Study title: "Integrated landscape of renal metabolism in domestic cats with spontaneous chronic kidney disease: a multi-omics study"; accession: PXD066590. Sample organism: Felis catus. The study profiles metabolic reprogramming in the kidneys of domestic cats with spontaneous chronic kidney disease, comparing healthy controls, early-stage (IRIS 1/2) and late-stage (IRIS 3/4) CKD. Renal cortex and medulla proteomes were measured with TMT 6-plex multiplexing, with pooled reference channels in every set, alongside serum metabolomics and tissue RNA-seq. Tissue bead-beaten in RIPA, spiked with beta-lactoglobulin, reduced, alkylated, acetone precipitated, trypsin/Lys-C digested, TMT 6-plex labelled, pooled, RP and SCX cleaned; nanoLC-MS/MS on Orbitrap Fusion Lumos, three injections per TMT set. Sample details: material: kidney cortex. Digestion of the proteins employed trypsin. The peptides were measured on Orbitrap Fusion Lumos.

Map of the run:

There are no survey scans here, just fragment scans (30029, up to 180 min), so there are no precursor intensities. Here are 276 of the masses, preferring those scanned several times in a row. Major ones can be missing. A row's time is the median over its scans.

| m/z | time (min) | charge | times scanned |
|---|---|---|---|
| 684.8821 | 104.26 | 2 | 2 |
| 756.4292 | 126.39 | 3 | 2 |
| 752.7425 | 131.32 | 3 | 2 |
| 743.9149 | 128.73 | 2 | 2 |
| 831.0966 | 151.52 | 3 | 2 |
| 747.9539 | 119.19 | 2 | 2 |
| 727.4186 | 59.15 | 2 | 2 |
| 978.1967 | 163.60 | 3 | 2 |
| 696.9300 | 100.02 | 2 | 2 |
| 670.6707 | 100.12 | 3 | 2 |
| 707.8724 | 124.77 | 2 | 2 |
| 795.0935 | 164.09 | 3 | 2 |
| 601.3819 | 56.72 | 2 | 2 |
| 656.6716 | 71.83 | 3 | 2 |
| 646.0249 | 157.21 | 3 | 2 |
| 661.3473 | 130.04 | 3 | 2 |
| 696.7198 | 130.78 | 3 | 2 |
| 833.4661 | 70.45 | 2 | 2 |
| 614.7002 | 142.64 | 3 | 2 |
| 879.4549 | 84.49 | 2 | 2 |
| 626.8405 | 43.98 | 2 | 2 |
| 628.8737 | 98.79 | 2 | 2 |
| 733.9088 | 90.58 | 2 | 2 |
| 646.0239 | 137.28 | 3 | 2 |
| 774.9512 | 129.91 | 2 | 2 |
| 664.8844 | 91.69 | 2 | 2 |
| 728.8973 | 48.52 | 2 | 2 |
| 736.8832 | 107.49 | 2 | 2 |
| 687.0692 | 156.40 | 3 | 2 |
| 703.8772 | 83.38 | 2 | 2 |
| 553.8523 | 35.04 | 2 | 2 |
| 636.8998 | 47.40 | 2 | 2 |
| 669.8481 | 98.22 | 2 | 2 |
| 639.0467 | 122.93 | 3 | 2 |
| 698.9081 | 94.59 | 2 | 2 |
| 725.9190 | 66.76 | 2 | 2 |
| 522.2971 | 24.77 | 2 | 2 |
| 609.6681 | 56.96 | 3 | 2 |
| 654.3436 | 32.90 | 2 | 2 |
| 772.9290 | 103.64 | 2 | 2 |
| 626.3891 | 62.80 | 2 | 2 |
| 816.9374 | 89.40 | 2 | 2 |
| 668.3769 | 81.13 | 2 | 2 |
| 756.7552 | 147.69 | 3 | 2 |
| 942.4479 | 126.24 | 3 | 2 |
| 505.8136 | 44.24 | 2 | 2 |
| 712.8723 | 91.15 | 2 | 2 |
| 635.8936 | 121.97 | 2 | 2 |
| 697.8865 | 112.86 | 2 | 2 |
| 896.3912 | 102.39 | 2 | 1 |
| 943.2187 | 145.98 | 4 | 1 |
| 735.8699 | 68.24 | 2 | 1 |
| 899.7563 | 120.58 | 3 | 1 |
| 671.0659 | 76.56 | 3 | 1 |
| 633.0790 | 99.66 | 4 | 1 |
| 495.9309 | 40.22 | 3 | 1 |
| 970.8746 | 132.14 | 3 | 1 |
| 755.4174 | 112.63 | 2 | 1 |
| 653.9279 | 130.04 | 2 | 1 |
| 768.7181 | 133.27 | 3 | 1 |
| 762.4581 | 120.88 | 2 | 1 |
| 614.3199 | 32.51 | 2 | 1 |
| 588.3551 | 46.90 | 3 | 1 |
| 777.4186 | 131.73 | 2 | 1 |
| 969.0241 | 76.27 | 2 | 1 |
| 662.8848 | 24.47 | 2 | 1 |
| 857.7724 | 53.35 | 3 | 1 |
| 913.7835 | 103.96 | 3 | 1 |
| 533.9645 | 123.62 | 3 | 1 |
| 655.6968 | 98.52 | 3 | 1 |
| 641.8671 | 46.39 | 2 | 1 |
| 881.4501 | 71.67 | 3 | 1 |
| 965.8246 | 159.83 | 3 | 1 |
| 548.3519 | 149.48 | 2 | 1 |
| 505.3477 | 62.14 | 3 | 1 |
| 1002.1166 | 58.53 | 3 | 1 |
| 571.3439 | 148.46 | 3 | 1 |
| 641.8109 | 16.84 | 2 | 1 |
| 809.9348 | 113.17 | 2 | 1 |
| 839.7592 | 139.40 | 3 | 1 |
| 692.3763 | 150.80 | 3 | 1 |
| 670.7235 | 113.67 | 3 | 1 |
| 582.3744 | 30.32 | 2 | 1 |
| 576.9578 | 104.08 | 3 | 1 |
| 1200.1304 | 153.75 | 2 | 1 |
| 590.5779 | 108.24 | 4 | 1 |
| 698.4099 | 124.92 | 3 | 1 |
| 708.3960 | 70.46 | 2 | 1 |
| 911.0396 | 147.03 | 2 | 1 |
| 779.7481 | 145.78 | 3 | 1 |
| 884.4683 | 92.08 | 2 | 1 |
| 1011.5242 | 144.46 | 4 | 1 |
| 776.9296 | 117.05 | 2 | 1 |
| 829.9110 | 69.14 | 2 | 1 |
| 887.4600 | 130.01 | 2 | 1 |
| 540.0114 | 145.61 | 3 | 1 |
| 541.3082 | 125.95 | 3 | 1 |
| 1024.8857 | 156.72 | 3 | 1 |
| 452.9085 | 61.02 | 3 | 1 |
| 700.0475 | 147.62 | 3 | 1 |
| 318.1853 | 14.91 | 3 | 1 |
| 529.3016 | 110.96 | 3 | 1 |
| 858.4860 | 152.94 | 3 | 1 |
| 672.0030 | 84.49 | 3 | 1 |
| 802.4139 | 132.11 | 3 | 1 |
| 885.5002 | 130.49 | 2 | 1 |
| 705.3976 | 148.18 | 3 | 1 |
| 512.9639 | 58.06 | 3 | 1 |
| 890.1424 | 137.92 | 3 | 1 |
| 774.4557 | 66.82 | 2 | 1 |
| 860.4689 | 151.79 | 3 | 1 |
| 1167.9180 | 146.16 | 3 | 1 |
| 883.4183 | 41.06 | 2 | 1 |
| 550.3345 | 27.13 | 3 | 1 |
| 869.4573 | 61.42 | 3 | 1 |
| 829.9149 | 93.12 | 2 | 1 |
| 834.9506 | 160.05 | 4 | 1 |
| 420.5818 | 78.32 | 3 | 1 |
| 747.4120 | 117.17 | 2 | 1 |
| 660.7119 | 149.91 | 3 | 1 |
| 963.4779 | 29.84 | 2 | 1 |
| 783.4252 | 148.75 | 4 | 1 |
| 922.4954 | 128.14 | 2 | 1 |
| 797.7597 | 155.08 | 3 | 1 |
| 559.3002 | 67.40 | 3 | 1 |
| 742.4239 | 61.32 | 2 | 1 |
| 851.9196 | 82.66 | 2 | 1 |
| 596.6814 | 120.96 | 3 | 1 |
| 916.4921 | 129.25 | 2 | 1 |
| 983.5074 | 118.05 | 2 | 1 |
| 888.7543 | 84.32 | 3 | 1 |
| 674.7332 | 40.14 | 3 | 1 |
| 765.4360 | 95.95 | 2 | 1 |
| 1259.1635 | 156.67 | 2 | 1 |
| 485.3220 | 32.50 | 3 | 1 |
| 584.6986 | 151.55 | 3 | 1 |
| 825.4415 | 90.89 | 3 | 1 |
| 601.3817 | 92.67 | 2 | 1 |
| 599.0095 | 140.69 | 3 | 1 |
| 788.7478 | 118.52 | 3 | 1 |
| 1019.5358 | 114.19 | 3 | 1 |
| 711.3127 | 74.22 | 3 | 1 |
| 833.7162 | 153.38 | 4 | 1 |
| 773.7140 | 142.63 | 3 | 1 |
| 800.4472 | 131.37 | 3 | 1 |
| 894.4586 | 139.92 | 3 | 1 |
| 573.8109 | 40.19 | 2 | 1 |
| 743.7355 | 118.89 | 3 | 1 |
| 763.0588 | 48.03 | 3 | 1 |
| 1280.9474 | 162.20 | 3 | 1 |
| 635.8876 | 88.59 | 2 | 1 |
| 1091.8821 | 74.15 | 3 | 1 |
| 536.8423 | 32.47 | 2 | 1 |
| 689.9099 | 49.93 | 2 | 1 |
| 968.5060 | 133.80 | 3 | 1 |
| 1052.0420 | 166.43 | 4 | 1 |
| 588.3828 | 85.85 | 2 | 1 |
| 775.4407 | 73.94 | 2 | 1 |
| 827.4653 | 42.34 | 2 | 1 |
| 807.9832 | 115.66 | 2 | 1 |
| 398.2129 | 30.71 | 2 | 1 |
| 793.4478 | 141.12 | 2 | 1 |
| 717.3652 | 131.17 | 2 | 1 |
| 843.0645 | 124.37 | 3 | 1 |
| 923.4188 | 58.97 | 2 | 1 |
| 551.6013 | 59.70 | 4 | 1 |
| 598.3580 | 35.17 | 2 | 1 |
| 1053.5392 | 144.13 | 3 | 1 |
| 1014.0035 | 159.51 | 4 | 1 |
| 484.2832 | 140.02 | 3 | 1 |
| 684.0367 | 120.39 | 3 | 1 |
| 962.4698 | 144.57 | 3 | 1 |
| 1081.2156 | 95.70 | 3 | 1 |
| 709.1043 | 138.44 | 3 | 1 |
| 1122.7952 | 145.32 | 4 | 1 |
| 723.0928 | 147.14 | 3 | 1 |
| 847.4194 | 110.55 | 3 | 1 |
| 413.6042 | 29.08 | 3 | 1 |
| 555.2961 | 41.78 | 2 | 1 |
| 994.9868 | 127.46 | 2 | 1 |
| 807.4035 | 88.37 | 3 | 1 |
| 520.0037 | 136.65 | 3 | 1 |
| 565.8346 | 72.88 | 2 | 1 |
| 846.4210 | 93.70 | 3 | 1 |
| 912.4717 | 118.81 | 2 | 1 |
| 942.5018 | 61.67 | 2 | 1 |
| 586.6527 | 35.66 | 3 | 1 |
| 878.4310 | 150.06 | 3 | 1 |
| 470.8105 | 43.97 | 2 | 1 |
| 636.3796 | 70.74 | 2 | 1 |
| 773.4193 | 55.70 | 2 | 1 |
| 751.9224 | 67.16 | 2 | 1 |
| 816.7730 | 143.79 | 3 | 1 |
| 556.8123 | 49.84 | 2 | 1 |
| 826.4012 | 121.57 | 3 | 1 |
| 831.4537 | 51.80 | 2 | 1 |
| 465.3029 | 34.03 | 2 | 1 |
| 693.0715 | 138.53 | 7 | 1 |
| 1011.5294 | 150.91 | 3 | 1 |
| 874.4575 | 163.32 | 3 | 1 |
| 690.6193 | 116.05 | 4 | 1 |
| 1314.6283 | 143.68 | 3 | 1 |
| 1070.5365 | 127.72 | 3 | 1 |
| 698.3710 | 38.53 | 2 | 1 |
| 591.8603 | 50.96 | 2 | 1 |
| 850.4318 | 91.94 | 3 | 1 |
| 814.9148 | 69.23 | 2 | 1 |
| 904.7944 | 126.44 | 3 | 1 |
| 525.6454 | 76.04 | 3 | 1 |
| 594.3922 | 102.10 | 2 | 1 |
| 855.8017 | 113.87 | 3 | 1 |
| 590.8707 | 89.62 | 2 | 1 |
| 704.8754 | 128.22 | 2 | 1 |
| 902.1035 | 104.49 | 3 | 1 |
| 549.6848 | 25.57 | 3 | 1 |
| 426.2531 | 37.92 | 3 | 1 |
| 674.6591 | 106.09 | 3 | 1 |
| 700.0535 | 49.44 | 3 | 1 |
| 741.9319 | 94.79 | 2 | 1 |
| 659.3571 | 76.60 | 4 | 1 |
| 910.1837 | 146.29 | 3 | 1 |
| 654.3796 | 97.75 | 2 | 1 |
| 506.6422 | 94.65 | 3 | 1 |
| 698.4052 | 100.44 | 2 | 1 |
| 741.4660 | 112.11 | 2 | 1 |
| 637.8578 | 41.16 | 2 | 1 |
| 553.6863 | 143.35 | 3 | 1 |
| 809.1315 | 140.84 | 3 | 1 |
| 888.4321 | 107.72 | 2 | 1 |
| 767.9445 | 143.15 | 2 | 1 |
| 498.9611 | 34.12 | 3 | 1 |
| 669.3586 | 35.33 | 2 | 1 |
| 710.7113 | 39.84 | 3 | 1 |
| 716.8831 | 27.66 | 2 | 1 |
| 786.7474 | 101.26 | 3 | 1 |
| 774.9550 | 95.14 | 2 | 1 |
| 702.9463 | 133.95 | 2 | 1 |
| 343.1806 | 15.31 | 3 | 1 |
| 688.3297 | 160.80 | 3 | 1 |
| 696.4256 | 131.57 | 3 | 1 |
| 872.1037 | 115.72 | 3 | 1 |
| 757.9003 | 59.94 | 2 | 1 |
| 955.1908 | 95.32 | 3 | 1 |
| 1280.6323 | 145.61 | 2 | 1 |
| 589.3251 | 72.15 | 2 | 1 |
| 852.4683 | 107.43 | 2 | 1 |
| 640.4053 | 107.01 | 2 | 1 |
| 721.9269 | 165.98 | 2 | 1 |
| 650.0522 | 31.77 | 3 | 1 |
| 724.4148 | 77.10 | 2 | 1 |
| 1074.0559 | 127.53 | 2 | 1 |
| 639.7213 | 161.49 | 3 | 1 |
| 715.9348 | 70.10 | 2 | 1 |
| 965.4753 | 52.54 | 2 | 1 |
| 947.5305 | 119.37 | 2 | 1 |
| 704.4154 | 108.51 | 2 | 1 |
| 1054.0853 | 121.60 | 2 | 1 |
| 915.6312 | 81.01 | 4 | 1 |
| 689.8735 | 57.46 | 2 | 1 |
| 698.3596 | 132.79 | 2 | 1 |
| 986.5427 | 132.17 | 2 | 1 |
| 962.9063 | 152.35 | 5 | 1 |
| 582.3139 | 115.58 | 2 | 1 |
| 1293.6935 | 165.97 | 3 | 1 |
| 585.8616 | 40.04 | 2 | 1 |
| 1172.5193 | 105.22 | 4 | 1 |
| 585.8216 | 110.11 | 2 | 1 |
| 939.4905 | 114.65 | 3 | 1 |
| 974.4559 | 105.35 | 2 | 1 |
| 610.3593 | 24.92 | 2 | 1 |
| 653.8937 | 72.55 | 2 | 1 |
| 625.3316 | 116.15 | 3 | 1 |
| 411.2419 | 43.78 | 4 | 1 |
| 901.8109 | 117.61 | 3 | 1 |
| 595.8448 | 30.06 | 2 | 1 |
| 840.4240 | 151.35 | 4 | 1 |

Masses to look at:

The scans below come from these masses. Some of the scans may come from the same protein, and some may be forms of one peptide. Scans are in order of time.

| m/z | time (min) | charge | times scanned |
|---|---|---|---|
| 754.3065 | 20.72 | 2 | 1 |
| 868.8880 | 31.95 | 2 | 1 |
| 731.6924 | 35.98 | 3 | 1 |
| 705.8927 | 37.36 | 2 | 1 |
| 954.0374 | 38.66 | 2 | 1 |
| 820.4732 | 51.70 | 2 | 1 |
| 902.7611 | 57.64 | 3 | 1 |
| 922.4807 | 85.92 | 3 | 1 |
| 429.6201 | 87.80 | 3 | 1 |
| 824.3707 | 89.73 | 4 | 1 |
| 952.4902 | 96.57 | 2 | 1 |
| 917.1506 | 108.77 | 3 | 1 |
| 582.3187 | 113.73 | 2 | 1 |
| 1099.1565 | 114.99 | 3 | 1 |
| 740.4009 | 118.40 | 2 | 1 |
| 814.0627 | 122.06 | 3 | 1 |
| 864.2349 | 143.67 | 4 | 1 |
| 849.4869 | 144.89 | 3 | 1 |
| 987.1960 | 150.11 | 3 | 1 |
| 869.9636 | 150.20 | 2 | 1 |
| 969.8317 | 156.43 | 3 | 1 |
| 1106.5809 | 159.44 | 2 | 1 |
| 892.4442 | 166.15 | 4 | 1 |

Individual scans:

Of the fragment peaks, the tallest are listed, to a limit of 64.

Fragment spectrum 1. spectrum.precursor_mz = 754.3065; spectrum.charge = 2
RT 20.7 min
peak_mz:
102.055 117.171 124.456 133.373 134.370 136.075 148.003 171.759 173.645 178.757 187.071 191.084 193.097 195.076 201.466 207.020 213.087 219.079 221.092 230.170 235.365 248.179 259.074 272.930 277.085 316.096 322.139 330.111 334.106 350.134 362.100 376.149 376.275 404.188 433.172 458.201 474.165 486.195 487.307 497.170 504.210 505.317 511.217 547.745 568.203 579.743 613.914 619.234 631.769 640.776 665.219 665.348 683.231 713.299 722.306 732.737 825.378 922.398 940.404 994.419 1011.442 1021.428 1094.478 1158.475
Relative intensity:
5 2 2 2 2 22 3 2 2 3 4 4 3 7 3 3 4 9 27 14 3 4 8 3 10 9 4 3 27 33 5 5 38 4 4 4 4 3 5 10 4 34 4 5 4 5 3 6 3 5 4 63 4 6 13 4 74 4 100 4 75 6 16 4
Fragment assignments: E immonium 102.06, Y immonium 136.08, internal GE 187.07, internal M[Oxidation]A-CO 191.08, a_2 193.10, internal M[Oxidation]A 219.08, b_2 221.09, cleaved tag 230.17, internal EM[Oxidation]-H2O 259.07, internal EM[Oxidation] 277.09, internal GEM[Oxidation]-H2O 316.10, a_3 322.14, internal GEM[Oxidation] 334.11, b_3 350.13, y_1 376.28, b_4-CH4SO 433.17, y_2-H2O 487.31, b_4 497.17, b_5-CH4SO 504.21, y_2 505.32, y_7-CH4SO++ 547.75, b_5 568.20, y_7++ 579.74, b_6-CH4SO 619.23, b_6-H2O 665.22, y_3 665.35, b_6 683.23, precursor-CH4SO++ 722.31, y_4 825.38, y_5-H2O 922.40, y_5 940.40, y_6-NH3 994.42, y_6 1011.44, y_7-CH4SO 1094.48, y_7 1158.48
Suggested sequence: YGEM[Oxidation]ADC[Carbamidomethyl]C[Carbamidomethyl]EK[TMT6plex]
Assignment confidence: near certain

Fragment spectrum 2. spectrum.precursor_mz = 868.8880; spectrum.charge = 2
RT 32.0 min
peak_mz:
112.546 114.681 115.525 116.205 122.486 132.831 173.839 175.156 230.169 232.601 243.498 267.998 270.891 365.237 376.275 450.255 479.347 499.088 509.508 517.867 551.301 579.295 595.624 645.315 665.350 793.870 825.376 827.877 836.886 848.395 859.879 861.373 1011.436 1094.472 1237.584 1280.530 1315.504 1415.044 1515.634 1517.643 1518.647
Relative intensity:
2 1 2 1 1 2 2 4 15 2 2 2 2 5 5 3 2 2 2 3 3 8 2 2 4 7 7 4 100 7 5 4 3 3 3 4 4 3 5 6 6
Against scan 1, this peptide measures about 229.16 Da heavier. The peaks in common include scan 1's y_1, y_3, y_4 and y_6. Shifted by that mass: scan 1's b_2 to 450.26, b_3 to 579.30.
Fragment assignments: cleaved tag 230.17, a_1 365.24, y_1 376.28, b_2 450.26, a_3 551.30, b_3 579.30, y_3 665.35, y_4 825.38, precursor-CH4SO++ 836.89, b_6-CH4SO 848.40, precursor-H2O++ 859.88, y_6 1011.44, y_7-CH4SO 1094.47
Suggested sequence: [TMT6plex]-YGEM[Oxidation]ADC[Carbamidomethyl]C[Carbamidomethyl]EK[TMT6plex]
Assignment confidence: near certain

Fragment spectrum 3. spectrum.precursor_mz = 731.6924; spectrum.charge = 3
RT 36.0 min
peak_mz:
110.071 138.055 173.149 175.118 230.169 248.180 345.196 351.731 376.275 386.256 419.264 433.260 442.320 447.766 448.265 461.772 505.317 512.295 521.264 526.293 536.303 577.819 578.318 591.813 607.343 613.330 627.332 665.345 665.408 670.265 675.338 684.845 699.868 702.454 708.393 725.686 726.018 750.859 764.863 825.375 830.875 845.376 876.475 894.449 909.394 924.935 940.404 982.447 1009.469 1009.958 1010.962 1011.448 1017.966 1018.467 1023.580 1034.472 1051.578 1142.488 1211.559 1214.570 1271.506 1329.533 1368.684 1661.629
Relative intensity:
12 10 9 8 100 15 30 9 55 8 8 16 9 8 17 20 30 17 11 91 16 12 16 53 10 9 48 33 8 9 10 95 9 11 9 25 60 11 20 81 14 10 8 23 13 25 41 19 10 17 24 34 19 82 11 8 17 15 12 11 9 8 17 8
Relative to scan 2, this peptide measures about 456.29 Da heavier. The peaks in common include scan 2's y_1, y_3, y_4 and y_6.
Fragment assignments: cleaved tag 230.17, b_1 345.20, b_2++ 351.73, y_1 376.28, b_3++ 433.26, b_4++ 461.77, y_2 505.32, b_5++ 526.29, b_6++ 591.81, b_7++ 627.33, y_3 665.35, b_8++ 684.85, b_2 702.45, precursor-H2O+++ 725.69, precursor-NH3+++ 726.02, b_9++ 764.86, y_4 825.38, b_11++ 909.39, y_11++ 924.94, y_5 940.40, y_6 1011.45, a_5 1023.58, b_5 1051.58, y_7 1142.49, b_8 1368.68
Suggested sequence: [TMT6plex]-DK[TMT6plex]YGEMADC[Carbamidomethyl]C[Carbamidomethyl]EK[TMT6plex]
Assignment confidence: near certain

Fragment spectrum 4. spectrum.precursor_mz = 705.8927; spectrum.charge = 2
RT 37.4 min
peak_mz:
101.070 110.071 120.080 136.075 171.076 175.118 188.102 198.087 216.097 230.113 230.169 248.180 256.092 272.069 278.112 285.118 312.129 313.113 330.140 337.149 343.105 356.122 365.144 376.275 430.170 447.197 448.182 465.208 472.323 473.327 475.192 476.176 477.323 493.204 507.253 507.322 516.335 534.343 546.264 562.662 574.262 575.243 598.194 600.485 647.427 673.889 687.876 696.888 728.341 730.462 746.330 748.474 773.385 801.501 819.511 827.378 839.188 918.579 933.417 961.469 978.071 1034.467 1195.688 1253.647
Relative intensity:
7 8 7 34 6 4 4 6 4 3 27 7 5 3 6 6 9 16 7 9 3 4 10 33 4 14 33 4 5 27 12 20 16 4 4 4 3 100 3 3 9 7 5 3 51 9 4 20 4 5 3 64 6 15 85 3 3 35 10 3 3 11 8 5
Fragment assignments: a_1 101.07, Y immonium 136.08, a_2 188.10, b_2-H2O 198.09, b_2 216.10, cleaved tag 230.17, b_3-NH3 256.09, internal GGY 278.11, b_4-H2O 312.13, b_4-NH3 313.11, b_4 330.14, internal SGGY 365.14, y_1 376.28, a_5 465.21, b_5-H2O 475.19, b_5-NH3 476.18, y_2 477.32, b_5 493.20, y_3-H2O 516.34, y_3 534.34, b_6-H2O 574.26, b_6-NH3 575.24, y_4 647.43, precursor-H2O++ 696.89, y_5-H2O 730.46, y_5 748.47, y_6-H2O 801.50, y_6 819.51, y_7 918.58, y_10 1195.69
Suggested sequence: QSGGYVATIGTK[TMT6plex]
Assignment confidence: near certain

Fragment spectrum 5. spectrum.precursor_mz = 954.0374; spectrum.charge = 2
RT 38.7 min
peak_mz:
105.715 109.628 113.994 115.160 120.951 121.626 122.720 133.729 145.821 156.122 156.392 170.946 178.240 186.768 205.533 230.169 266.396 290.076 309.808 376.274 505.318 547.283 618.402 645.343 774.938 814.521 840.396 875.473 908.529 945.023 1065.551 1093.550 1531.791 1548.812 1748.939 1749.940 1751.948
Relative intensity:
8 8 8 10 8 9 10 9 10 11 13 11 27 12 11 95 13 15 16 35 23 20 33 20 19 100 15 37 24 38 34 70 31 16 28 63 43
Fragment assignments: cleaved tag 230.17, y_1 376.27, y_2 505.32, b_5++ 547.28, y_3 618.40, b_7++ 645.34, y_9++ 774.94, y_5 814.52, precursor-H2O++ 945.02, a_5 1065.55, b_5 1093.55, b_9 1531.79
Suggested sequence: [TMT6plex]-EC[Carbamidomethyl]C[Carbamidomethyl]GK[TMT6plex]PVLEK[TMT6plex]
Assignment confidence: very likely

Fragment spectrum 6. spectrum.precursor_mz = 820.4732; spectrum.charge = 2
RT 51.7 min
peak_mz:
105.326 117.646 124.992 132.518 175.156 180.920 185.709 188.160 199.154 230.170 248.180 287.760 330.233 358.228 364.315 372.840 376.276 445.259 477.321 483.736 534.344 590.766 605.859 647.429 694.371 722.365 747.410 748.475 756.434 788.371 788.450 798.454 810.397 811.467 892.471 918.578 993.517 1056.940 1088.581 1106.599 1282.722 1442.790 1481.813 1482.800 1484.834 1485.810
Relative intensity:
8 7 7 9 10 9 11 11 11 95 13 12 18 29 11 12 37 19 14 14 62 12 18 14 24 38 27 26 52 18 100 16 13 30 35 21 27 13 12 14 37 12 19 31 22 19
Compared with scan 4, the neutral mass is about 229.16 Da heavier. Shared peaks include that scan's y_1, y_2, y_3, y_4, y_5 and y_7. Moved by the same mass: that scan's b_2 to 445.26, b_5 to 722.37.
Fragment assignments: cleaved tag 230.17, a_1 330.23, b_1 358.23, y_1 376.28, b_2 445.26, y_2 477.32, y_3 534.34, y_4 647.43, a_5 694.37, b_5 722.37, y_5 748.48, precursor-H2O++ 811.47, b_7 892.47, y_7 918.58, b_8 993.52, b_9-H2O 1088.58, b_9 1106.60, y_11 1282.72
Suggested sequence: [TMT6plex]-QSGGYVATIGTK[TMT6plex]
Assignment confidence: near certain

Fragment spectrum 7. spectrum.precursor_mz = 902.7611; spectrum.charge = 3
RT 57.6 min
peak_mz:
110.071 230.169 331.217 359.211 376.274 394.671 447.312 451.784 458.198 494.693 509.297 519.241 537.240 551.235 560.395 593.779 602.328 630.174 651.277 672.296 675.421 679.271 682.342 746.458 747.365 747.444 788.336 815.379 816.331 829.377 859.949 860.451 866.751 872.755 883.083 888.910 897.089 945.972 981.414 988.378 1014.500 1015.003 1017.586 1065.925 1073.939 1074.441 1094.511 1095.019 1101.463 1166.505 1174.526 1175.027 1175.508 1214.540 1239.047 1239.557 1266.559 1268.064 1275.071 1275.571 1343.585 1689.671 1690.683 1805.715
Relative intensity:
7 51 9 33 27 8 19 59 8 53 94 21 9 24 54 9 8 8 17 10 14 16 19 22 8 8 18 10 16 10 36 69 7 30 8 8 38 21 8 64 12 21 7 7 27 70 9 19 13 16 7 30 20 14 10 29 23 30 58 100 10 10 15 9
Fragment assignments: H immonium 110.07, cleaved tag 230.17, a_1 331.22, b_1 359.21, y_1 376.27, y_2 447.31, y_6++ 451.78, internal ADDR 458.20, b_6++ 494.69, y_7++ 509.30, b_2 519.24, b_7++ 551.24, y_3 560.40, y_9++ 602.33, a_3 651.28, b_9++ 672.30, y_4 675.42, b_3 679.27, y_10++ 682.34, y_5 746.46, a_4 788.34, b_4 816.33, y_13++ 859.95, y_13++ M+1 860.45, precursor-NH3+++ 897.09, y_15++ 945.97, b_6 988.38, y_16++ 1014.50, y_16++ M+1 1015.00, y_7 1017.59, b_16++ 1073.94, y_17++ 1094.51, y_17++ M+1 1095.02, b_7 1101.46, y_18++ 1174.53, b_8 1214.54, b_9 1343.59, b_12 1689.67, b_12 M+1 1690.68
Suggested sequence: [TMT6plex]-EC[Carbamidomethyl]C[Carbamidomethyl]HGDLLEC[Carbamidomethyl]ADDRADLAK[TMT6plex]
Assignment confidence: near certain

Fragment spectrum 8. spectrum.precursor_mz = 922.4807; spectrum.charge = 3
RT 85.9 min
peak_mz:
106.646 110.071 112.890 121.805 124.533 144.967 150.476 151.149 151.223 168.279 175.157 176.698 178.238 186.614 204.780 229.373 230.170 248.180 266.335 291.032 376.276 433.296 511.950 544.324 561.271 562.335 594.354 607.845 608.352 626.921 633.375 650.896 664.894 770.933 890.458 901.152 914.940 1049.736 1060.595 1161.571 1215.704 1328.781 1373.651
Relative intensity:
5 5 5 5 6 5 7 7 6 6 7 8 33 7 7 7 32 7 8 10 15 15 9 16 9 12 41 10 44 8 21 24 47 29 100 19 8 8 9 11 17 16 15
Fragment assignments: cleaved tag 230.17, y_1 376.28, y_2 433.30, b_5++ 544.32, y_3 562.34, b_6++ 608.35, y_4 633.38, b_7++ 664.89, b_9++ 770.93, precursor-CH4SO+++ 901.15, y_9-CH4SO 1161.57, b_6 1215.70, b_7 1328.78, y_11-CH4SO 1373.65
Suggested sequence: [TMT6plex]-LEK[TMT6plex]EEQIPDGM[Oxidation]C[Carbamidomethyl]IDAEGK[TMT6plex]
Assignment confidence: very likely

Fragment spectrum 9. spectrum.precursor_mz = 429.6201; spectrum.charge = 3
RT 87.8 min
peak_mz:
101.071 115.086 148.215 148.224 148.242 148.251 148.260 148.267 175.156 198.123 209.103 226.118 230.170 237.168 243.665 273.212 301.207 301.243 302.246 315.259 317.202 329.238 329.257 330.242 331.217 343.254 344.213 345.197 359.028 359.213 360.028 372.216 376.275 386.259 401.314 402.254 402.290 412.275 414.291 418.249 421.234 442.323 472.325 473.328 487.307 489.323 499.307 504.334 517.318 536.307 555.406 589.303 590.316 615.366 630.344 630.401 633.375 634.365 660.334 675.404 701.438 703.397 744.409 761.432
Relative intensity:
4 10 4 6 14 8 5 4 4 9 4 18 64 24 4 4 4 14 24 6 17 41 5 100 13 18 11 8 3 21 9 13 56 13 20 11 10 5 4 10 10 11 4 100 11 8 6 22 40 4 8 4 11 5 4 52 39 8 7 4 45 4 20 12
Fragment assignments: cleaved tag 230.17, y_2++ 237.17, b_1 317.20, y_1 376.28, b_2 418.25, y_2 473.33, a_3 489.32, b_3-H2O 499.31, b_3 517.32, b_4 630.40, b_5 701.44
Suggested sequence: [TMT6plex]-STVLAIPK[TMT6plex]
Assignment confidence: near certain

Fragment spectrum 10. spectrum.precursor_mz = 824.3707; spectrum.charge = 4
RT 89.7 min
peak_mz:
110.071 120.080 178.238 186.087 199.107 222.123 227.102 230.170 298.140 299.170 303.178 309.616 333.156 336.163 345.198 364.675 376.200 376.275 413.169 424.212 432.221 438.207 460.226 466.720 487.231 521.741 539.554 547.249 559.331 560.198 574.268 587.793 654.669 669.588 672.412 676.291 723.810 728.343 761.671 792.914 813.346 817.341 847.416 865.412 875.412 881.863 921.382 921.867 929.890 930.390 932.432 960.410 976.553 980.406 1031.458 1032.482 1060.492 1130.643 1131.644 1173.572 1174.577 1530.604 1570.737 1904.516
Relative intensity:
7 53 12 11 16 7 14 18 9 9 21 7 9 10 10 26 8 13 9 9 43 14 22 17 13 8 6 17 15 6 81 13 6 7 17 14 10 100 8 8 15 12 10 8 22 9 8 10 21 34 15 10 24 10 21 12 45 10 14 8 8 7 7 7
Fragment assignments: H immonium 110.07, F immonium 120.08, internal GQ 186.09, internal TP 199.11, internal PE 227.10, cleaved tag 230.17, internal PEA 298.14, internal GQL 299.17, y_2 303.18, internal FGQ 333.16, b_1 345.20, internal PEAD 413.17, y_3 432.22, b_2 460.23, internal PGFGQ 487.23, b_3 574.27, b_5 728.34, a_6 847.42, b_6 875.41, b_7 932.43, b_8 1060.49, b_9 1173.57, b_9 M+1 1174.58
Suggested sequence: [TMT6plex]-DDNPGFGQLVTPEADAM[Oxidation]C[Carbamidomethyl]TAFHENEQR
Assignment confidence: very likely

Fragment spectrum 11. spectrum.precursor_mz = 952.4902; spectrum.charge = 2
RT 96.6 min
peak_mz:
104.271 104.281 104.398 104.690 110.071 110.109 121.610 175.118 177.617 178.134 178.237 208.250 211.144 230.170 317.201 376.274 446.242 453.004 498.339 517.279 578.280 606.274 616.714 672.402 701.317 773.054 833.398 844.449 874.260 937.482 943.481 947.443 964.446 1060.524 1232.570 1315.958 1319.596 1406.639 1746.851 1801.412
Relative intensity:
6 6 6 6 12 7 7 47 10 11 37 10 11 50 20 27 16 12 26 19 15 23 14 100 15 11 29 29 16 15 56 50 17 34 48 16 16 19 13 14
Fragment assignments: y_1 175.12, internal PL 211.14, cleaved tag 230.17, b_1 317.20, b_2 446.24, y_4 498.34, a_3 578.28, b_3 606.27, y_6 672.40, b_5 833.40, y_8 844.45, precursor-H2O++ 943.48, b_6 947.44, b_7 1060.52, b_9 1232.57, b_10 1319.60, b_11 1406.64
Suggested sequence: [TMT6plex]-SEC[Carbamidomethyl]LNNIGDSSPLIR
Assignment confidence: near certain

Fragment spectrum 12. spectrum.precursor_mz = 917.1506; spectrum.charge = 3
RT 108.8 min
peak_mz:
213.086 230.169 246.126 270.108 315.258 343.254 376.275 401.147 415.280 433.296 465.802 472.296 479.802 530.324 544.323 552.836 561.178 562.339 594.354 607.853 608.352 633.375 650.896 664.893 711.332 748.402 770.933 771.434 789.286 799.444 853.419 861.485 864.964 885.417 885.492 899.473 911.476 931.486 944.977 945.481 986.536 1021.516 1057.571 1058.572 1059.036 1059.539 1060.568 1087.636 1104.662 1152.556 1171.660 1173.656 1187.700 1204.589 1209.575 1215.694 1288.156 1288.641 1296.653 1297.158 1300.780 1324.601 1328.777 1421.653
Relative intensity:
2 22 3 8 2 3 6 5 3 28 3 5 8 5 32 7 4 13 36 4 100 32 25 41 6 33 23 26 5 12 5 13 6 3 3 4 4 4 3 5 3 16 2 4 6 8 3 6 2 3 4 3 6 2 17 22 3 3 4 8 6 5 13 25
Against scan 8, the neutral mass is about 15.99 Da lighter. The peaks in common include that scan's b_6++, b_7, b_7++, b_9++, y_1, y_2, y_3 and y_4.
Fragment assignments: internal PD 213.09, cleaved tag 230.17, internal PDG 270.11, a_1 315.26, b_1 343.25, y_1 376.28, internal PDGM 401.15, b_3++ 415.28, y_2 433.30, b_2 472.30, b_4++ 479.80, b_5++ 544.32, internal PDGMC[Carbamidomethyl] 561.18, y_3 562.34, b_6++ 608.35, y_4 633.38, b_7++ 664.89, y_11++ 711.33, y_5 748.40, b_9++ 770.93, b_9++ M+1 771.43, b_10++ 799.44, y_6 861.49, b_11++ 864.96, precursor-NH3+++ 911.48, b_12++ 944.98, b_12++ M+1 945.48, y_7 1021.52, b_14++ 1059.04, b_14++ M+1 1059.54, b_5 1087.64, y_8 1152.56, a_6 1187.70, y_9 1209.58, b_6 1215.69, a_7 1300.78, y_10 1324.60, b_7 1328.78, y_11 1421.65
Suggested sequence: [TMT6plex]-LEK[TMT6plex]EEQIPDGMC[Carbamidomethyl]IDAEGK[TMT6plex]
Assignment confidence: near certain

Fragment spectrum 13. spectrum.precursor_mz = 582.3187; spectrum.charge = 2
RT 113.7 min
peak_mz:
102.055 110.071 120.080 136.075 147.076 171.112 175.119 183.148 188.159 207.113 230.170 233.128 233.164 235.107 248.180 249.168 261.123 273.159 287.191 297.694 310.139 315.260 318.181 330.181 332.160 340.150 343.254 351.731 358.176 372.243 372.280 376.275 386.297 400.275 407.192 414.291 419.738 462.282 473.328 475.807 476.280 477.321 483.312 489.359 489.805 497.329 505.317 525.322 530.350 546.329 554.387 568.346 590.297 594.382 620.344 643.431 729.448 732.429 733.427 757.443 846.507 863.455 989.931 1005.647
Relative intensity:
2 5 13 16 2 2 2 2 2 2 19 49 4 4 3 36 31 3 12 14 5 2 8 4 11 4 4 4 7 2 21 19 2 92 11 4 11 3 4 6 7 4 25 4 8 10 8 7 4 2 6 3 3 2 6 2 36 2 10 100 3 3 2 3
Fragment assignments: Y immonium 136.08, y_2 147.08, cleaved tag 230.17, b_1 287.19, y_3 310.14, internal PYA 332.16, internal PPY 358.18, a_2 372.28, b_2 400.28, y_4 407.19, b_3 497.33, b_4 594.38, a_5 729.45, b_5 757.44
Suggested sequence: [TMT6plex]-GIPPYPYAG
Assignment confidence: near certain

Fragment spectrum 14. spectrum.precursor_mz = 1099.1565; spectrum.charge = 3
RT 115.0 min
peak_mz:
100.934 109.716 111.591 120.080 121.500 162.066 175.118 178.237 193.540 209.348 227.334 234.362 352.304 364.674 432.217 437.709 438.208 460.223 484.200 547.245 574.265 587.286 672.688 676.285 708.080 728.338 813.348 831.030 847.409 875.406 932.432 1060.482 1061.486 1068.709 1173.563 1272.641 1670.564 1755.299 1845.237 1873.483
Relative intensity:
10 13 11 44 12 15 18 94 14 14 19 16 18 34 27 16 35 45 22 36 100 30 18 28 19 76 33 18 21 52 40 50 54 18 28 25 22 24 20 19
Compared with scan 10, the neutral mass is about 0.99 Da heavier. Recurring here: that scan's b_2, b_3, b_5, b_6, b_7, b_8, b_9 and y_3.
Fragment assignments: F immonium 120.08, y_1 175.12, y_3 432.22, b_2 460.22, internal PEADA 484.20, y_4 547.25, b_3 574.27, y_5 676.29, b_5 728.34, y_6 813.35, a_6 847.41, b_6 875.41, b_7 932.43, b_8 1060.48, b_8 M+1 1061.49, b_9 1173.56, b_10 1272.64
Suggested sequence: [TMT6plex]-DDNPGFGQLVTPEADAM[Oxidation]C[Carbamidomethyl]TAFHEN[Deamidated]EQR
Assignment confidence: very likely

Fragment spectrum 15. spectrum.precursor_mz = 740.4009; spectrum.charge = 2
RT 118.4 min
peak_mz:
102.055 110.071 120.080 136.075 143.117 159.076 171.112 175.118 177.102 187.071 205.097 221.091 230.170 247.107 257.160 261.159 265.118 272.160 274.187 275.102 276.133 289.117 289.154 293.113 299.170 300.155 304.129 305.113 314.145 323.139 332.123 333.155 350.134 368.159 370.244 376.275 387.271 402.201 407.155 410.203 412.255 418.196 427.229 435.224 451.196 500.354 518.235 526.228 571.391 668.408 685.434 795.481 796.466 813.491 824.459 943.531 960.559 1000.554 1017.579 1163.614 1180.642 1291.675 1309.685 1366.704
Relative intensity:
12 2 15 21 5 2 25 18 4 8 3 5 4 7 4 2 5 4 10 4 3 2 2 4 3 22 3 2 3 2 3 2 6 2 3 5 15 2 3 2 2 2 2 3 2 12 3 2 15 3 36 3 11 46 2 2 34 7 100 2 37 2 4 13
Fragment assignments: E immonium 102.06, F immonium 120.08, Y immonium 136.08, a_2 143.12, internal GE-CO 159.08, b_2 171.11, y_1 175.12, internal GF-CO 177.10, internal GE 187.07, internal GF 205.10, internal YG 221.09, y_2-NH3 257.16, internal EY-CO 265.12, a_3 272.16, y_2 274.19, internal EY-H2O 275.10, internal FQ 276.13, internal EY 293.11, internal NAL 299.17, b_3 300.16, internal QNA 314.15, internal GEY-H2O 332.12, internal GFQ 333.16, internal GEY 350.13, internal YGF 368.16, y_3-NH3 370.24, y_3 387.27, internal GEYG 407.16, internal NALL 412.26, internal QNAL 427.23, y_4 500.35, y_5 571.39, y_6-NH3 668.41, y_6 685.43, y_7-NH3 796.47, y_7 813.49, y_8-NH3 943.53, y_8 960.56, y_9-NH3 1000.55, y_9 1017.58, y_10-NH3 1163.61, y_10 1180.64, y_11-H2O 1291.68, y_11 1309.69, y_12 1366.70
Suggested sequence: LGEYGFQNALLVR
Assignment confidence: toss-up
Other contenders: LGEYGFQNALIVR (toss-up)

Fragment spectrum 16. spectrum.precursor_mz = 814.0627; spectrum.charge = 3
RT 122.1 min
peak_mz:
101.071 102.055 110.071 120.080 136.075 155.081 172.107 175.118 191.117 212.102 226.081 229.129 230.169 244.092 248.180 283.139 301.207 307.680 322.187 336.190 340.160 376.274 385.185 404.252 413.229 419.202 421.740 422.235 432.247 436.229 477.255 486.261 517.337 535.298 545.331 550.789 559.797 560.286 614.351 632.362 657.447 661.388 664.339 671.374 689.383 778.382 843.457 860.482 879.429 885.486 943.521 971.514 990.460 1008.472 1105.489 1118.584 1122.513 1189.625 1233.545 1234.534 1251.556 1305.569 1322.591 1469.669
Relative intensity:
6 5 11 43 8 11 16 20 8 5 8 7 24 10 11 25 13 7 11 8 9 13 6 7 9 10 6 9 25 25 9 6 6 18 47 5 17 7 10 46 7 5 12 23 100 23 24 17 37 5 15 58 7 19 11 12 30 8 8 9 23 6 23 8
Fragment assignments: Q immonium 101.07, E immonium 102.06, F immonium 120.08, internal GP 155.08, y_1 175.12, internal GPG 212.10, internal EN-H2O 226.08, cleaved tag 230.17, internal EN 244.09, internal PGQ 283.14, b_1 301.21, y_2 322.19, internal GPGQ 340.16, a_2 404.25, y_3-NH3 419.20, b_2 432.25, y_3 436.23, a_3 517.34, y_4 535.30, b_3 545.33, b_4-H2O 614.35, b_4 632.36, a_5 661.39, y_5 664.34, b_5-H2O 671.37, b_5 689.38, y_6 778.38, b_7 843.46, y_7 879.43, a_8 943.52, b_8 971.51, y_8-H2O 990.46, y_8 1008.47, y_9-NH3 1105.49, b_9 1118.58, y_9 1122.51, b_10 1189.63, y_10-H2O 1233.55, y_10-NH3 1234.53, y_10 1251.56, y_11-NH3 1305.57, y_11 1322.59, y_12 1469.67
Suggested sequence: [TMT6plex]-AMLSGPGQFAENETNEVNFR
Assignment confidence: near certain

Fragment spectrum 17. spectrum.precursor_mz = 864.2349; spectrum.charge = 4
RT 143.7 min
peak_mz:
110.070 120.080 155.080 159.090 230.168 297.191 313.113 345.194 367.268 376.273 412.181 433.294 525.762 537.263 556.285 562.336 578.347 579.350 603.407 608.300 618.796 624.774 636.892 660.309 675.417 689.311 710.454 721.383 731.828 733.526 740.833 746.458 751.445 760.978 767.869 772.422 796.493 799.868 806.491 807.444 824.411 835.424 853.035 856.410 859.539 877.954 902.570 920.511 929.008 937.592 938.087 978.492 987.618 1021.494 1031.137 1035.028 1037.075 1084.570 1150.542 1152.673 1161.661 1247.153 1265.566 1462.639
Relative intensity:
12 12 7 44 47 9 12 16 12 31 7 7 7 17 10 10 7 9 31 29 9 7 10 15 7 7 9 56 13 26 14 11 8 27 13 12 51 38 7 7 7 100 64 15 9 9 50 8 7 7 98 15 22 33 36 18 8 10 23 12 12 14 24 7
Fragment assignments: F immonium 120.08, W immonium 159.09, cleaved tag 230.17, y_2++ 367.27, y_1 376.27, b_2 537.26, y_4++ 603.41, b_3 608.30, y_6++ 710.45, b_4 721.38, y_2 733.53, y_7++ 760.98, y_8++ 796.49, b_5 835.42, y_9++ 853.04, y_10++ 902.57, y_11++ 938.09, y_12++ 987.62, b_6 1021.49, y_13++ 1031.14, b_7 1150.54, y_15++ 1152.67, b_8 1265.57, b_10-H2O 1462.64
Suggested sequence: [TMT6plex]-FC[Carbamidomethyl]ALNWEDQSVAVLATVDK[TMT6plex]DK[TMT6plex]K[TMT6plex]
Assignment confidence: near certain

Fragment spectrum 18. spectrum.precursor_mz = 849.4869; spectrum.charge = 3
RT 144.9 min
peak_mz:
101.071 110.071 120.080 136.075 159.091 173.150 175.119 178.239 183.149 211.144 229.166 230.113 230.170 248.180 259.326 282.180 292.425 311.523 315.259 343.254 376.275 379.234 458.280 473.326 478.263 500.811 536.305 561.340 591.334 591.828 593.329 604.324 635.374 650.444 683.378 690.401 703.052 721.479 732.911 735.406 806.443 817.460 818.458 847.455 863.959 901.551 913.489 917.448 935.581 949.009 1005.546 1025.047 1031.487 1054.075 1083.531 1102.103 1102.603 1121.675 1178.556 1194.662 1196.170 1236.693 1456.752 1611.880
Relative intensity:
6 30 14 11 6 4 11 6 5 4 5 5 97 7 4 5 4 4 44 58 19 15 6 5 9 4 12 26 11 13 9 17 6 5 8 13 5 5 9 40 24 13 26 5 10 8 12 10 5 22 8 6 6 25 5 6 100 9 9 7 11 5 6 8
Fragment assignments: F immonium 120.08, internal PL-CO 183.15, internal PL 211.14, cleaved tag 230.17, internal PLA 282.18, a_1 315.26, b_1 343.25, y_1 376.28, internal PPLA 379.23, y_2 536.31, y_5++ 561.34, internal PPLAVD 593.33, y_3 635.37, b_4 650.44, y_7++ 683.38, y_14+++ 703.05, b_5 721.48, y_8++ 732.91, y_15+++ 735.41, y_9++ 806.44, y_10++ 863.96, y_11++ 913.49, b_7 935.58, y_12++ 949.01, y_13++ 1005.55, y_14++ 1054.08, y_15++ 1102.60, y_5 1121.68, y_6 1236.69, y_9 1611.88
Suggested sequence: [TMT6plex]-LPPLAVDFVEDK[TMT6plex]EVC[Carbamidomethyl]K[TMT6plex]
Assignment confidence: near certain

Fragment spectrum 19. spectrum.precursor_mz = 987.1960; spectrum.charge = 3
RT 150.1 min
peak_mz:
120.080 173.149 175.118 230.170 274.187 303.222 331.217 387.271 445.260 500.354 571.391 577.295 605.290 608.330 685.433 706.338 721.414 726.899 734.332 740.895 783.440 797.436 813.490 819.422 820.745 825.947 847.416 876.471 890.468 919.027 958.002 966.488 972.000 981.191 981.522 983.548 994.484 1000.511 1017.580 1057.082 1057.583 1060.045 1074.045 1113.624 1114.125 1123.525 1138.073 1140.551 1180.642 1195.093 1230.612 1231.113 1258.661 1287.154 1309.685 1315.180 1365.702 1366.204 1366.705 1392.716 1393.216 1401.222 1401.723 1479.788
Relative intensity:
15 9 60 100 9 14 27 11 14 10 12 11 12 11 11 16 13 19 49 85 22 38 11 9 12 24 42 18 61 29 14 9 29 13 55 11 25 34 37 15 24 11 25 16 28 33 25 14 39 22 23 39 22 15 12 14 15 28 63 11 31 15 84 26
Fragment assignments: F immonium 120.08, y_1 175.12, cleaved tag 230.17, y_2 274.19, a_1 303.22, b_1 331.22, y_3 387.27, b_2 445.26, y_4 500.35, y_5 571.39, a_3 577.30, b_3 605.29, y_6 685.43, a_4 706.34, b_4 734.33, b_8++ 740.90, b_9++ 797.44, y_7 813.49, a_5 819.42, b_10++ 825.95, b_5 847.42, b_11++ 890.47, y_14++ 919.03, a_6 966.49, b_12++ 972.00, precursor-H2O+++ 981.19, precursor-NH3+++ 981.52, y_15++ 983.55, b_6 994.48, b_13++ 1000.51, y_9 1017.58, y_16++ 1057.08, y_16++ M+1 1057.58, b_14++ 1074.05, y_17++ 1113.62, y_17++ M+1 1114.13, b_7 1123.53, b_15++ 1138.07, y_10 1180.64, b_16++ 1195.09, b_17++ 1230.61, b_17++ M+1 1231.11, b_18++ 1287.15, y_11 1309.69, y_20++ 1315.18, y_12 1366.71, y_13 1479.79
Suggested sequence: [TMT6plex]-TNC[Carbamidomethyl]ELFEK[TMT6plex]LGEYGFQNALLVR
Assignment confidence: near certain

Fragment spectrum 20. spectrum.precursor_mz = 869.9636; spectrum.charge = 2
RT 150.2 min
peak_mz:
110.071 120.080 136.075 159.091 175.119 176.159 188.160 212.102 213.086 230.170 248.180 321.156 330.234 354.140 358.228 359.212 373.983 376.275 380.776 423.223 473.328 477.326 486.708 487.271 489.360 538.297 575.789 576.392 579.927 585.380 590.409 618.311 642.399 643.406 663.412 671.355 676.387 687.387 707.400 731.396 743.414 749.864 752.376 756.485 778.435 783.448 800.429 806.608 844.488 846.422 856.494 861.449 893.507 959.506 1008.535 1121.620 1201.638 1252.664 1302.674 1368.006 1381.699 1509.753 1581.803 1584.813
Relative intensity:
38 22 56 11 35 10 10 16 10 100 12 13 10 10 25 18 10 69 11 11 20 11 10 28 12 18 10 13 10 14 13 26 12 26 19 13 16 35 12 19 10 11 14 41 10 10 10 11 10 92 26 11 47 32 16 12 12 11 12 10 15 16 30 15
Fragment assignments: Y immonium 136.08, y_1 175.12, cleaved tag 230.17, y_2-NH3 321.16, a_1 330.23, b_1 358.23, b_2 487.27, y_4 538.30, b_3 618.31, b_4 731.40, b_5 846.42, precursor-NH3++ 861.45, y_7 893.51, b_6 959.51, y_8 1008.54, y_9 1121.62, b_8 1201.64, y_10 1252.66, b_9 1302.67, y_11 1381.70
Suggested sequence: [TMT6plex]-QEMIDIIETVYR
Assignment confidence: near certain

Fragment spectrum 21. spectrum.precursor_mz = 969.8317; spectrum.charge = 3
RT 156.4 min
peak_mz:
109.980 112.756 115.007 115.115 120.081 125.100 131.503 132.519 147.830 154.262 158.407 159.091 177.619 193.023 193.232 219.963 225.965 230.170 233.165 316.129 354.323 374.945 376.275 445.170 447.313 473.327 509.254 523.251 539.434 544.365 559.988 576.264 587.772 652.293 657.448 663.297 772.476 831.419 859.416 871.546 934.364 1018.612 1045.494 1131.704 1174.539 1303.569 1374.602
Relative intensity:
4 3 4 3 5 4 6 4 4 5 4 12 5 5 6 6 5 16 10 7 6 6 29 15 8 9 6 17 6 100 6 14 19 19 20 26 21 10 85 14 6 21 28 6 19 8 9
Fragment assignments: F immonium 120.08, W immonium 159.09, cleaved tag 230.17, internal WE 316.13, y_1 376.28, internal WEE 445.17, y_2 447.31, y_3 544.37, b_3 576.26, y_4 657.45, b_4 663.30, y_5 772.48, a_6 831.42, b_6 859.42, y_6 871.55, y_7 1018.61, b_7 1045.49, y_8 1131.70, b_8 1174.54, b_9 1303.57
Suggested sequence: [TMT6plex]-C[Carbamidomethyl]GESPVWEEASDSLLFVDIPAK[TMT6plex]
Assignment confidence: near certain

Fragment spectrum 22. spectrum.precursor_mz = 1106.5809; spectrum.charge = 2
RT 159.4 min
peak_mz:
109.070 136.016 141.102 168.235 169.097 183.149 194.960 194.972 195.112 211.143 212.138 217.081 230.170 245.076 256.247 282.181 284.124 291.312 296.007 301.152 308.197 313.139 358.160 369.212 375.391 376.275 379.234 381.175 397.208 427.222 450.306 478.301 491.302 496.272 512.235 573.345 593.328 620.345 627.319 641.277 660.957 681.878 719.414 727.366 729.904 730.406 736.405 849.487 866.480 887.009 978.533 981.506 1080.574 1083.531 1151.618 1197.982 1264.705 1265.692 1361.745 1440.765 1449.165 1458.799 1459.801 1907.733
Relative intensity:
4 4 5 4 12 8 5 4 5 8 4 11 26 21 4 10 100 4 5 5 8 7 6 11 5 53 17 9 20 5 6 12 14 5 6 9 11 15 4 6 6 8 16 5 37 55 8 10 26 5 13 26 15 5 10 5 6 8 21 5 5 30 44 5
Fragment assignments: a_2 217.08, cleaved tag 230.17, b_2 245.08, internal LPA 282.18, internal PAD 284.12, internal LPP 308.20, b_3 358.16, y_1 376.28, internal PPLA 379.23, internal LPAD 397.21, internal PPLAV 478.30, y_2 491.30, internal PLAVD 496.27, internal PPLAVD 593.33, y_3 620.35, b_6 641.28, y_4 719.41, y_11++ 729.90, y_11++ M+1 730.41, y_5 866.48, y_6 981.51, y_7 1080.57, y_8 1151.62, y_9 1264.71, y_10 1361.75, y_11 1458.80, y_11 M+1 1459.80
Suggested sequence: DELPADLPPLAVDFVEDK[TMT6plex]
Assignment confidence: near certain

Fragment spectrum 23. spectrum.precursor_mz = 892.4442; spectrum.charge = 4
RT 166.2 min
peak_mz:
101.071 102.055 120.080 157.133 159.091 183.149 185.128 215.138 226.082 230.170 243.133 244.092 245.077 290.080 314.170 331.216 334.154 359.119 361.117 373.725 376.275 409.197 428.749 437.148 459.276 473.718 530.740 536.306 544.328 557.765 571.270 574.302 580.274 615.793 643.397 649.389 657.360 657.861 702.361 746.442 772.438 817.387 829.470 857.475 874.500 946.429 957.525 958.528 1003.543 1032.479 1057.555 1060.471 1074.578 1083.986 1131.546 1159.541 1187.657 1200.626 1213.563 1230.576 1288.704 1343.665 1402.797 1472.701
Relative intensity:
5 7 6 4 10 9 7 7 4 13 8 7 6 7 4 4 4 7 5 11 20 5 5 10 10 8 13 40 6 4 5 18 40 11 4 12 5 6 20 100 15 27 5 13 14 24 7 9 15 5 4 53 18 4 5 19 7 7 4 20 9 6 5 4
Fragment assignments: Q immonium 101.07, E immonium 102.06, F immonium 120.08, internal AL-CO 157.13, W immonium 159.09, internal AL 185.13, internal LT 215.14, cleaved tag 230.17, internal LE 243.13, internal QD 244.09, internal DE 245.08, internal C[Carbamidomethyl]E 290.08, internal ALE 314.17, b_1 331.22, internal FW 334.15, internal DQD 359.12, internal EAC[Carbamidomethyl] 361.12, y_4++ 373.73, y_1 376.28, internal C[Carbamidomethyl]EF 437.15, b_2 459.28, y_2 536.31, b_3 574.30, y_3 649.39, b_4 702.36, y_4 746.44, b_5 817.39, y_5-NH3 857.48, y_5 874.50, b_6 946.43, y_6 1003.54, a_7 1032.48, y_7-NH3 1057.56, b_7 1060.47, y_7 1074.58, a_8 1131.55, b_8 1159.54, y_8 1187.66, b_9 1230.58, y_9 1288.70, b_10 1343.67, b_11 1472.70
Suggested sequence: [TMT6plex]-TQDQDENVALEAC[Carbamidomethyl]EFWLTLAEQPIC[Carbamidomethyl]K[TMT6plex]
Assignment confidence: near certain

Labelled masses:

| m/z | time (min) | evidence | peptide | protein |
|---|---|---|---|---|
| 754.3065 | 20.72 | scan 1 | YGEM[Oxidation]ADC[Carbamidomethyl]C[Carbamidomethyl]EK[TMT6plex] | ALB |
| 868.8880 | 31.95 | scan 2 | [TMT6plex]-YGEM[Oxidation]ADC[Carbamidomethyl]C[Carbamidomethyl]EK[TMT6plex] | ALB |
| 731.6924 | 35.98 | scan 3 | [TMT6plex]-DK[TMT6plex]YGEMADC[Carbamidomethyl]C[Carbamidomethyl]EK[TMT6plex] | ALB |
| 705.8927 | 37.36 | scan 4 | QSGGYVATIGTK[TMT6plex] | RGN |
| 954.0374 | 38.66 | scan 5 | [TMT6plex]-EC[Carbamidomethyl]C[Carbamidomethyl]GK[TMT6plex]PVLEK[TMT6plex] | ALB |
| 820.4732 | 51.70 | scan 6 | [TMT6plex]-QSGGYVATIGTK[TMT6plex] | RGN |
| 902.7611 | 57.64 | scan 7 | [TMT6plex]-EC[Carbamidomethyl]C[Carbamidomethyl]HGDLLEC[Carbamidomethyl]ADDRADLAK[TMT6plex] | ALB |
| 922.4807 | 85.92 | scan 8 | [TMT6plex]-LEK[TMT6plex]EEQIPDGM[Oxidation]C[Carbamidomethyl]IDAEGK[TMT6plex] | RGN |
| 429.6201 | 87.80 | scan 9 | [TMT6plex]-STVLAIPK[TMT6plex] | F13A1 |
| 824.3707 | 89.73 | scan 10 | [TMT6plex]-DDNPGFGQLVTPEADAM[Oxidation]C[Carbamidomethyl]TAFHENEQR | ALB |
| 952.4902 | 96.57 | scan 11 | [TMT6plex]-SEC[Carbamidomethyl]LNNIGDSSPLIR | TNPO1 |
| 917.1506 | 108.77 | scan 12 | [TMT6plex]-LEK[TMT6plex]EEQIPDGMC[Carbamidomethyl]IDAEGK[TMT6plex] | RGN |
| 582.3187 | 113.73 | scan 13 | [TMT6plex]-GIPPYPYAG | RGN |
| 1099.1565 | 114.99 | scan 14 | [TMT6plex]-DDNPGFGQLVTPEADAM[Oxidation]C[Carbamidomethyl]TAFHEN[Deamidated]EQR | ALB |
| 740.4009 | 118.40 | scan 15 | LGEYGFQNALLVR (I or L uncertain) | ALB |
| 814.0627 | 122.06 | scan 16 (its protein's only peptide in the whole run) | [TMT6plex]-AMLSGPGQFAENETNEVNFR | TCEB1 (rests on one peptide) |
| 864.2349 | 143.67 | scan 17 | [TMT6plex]-FC[Carbamidomethyl]ALNWEDQSVAVLATVDK[TMT6plex]DK[TMT6plex]K[TMT6plex] | RGN |
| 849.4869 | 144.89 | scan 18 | [TMT6plex]-LPPLAVDFVEDK[TMT6plex]EVC[Carbamidomethyl]K[TMT6plex] | ALB |
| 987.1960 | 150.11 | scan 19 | [TMT6plex]-TNC[Carbamidomethyl]ELFEK[TMT6plex]LGEYGFQNALLVR | ALB |
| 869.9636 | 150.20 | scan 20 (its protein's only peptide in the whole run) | [TMT6plex]-QEMIDIIETVYR | Thioredoxin like 4A (A0ABI7VWM4) (rests on one peptide) |
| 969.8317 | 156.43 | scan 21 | [TMT6plex]-C[Carbamidomethyl]GESPVWEEASDSLLFVDIPAK[TMT6plex] | RGN |
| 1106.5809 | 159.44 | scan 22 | DELPADLPPLAVDFVEDK[TMT6plex] | ALB |
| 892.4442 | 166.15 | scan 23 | [TMT6plex]-TQDQDENVALEAC[Carbamidomethyl]EFWLTLAEQPIC[Carbamidomethyl]K[TMT6plex] | TNPO1 |

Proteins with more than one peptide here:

- Scans 1, 2, 3, 5, 7, 10, 14, 15, 18, 19 and 22: 9 peptides of Albumin (ALB, P49064). These scans cover residues 106-117, 131-157, 268-286, 301-310, 320-341 and 414-434 of its 608 residues.
- Scans 4, 6, 8, 12, 13, 17 and 21: 5 peptides of Regucalcin (RGN, A0ABI7W8U4). These scans cover residues 102-123, 151-184, 282-299 and 377-385 of its 385 residues.
- Scans 11 and 23: 2 peptides of Importin N-terminal domain-containing protein (TNPO1, A0ABI7YDY2). These scans cover residues 101-115 and 273-298 of its 898 residues.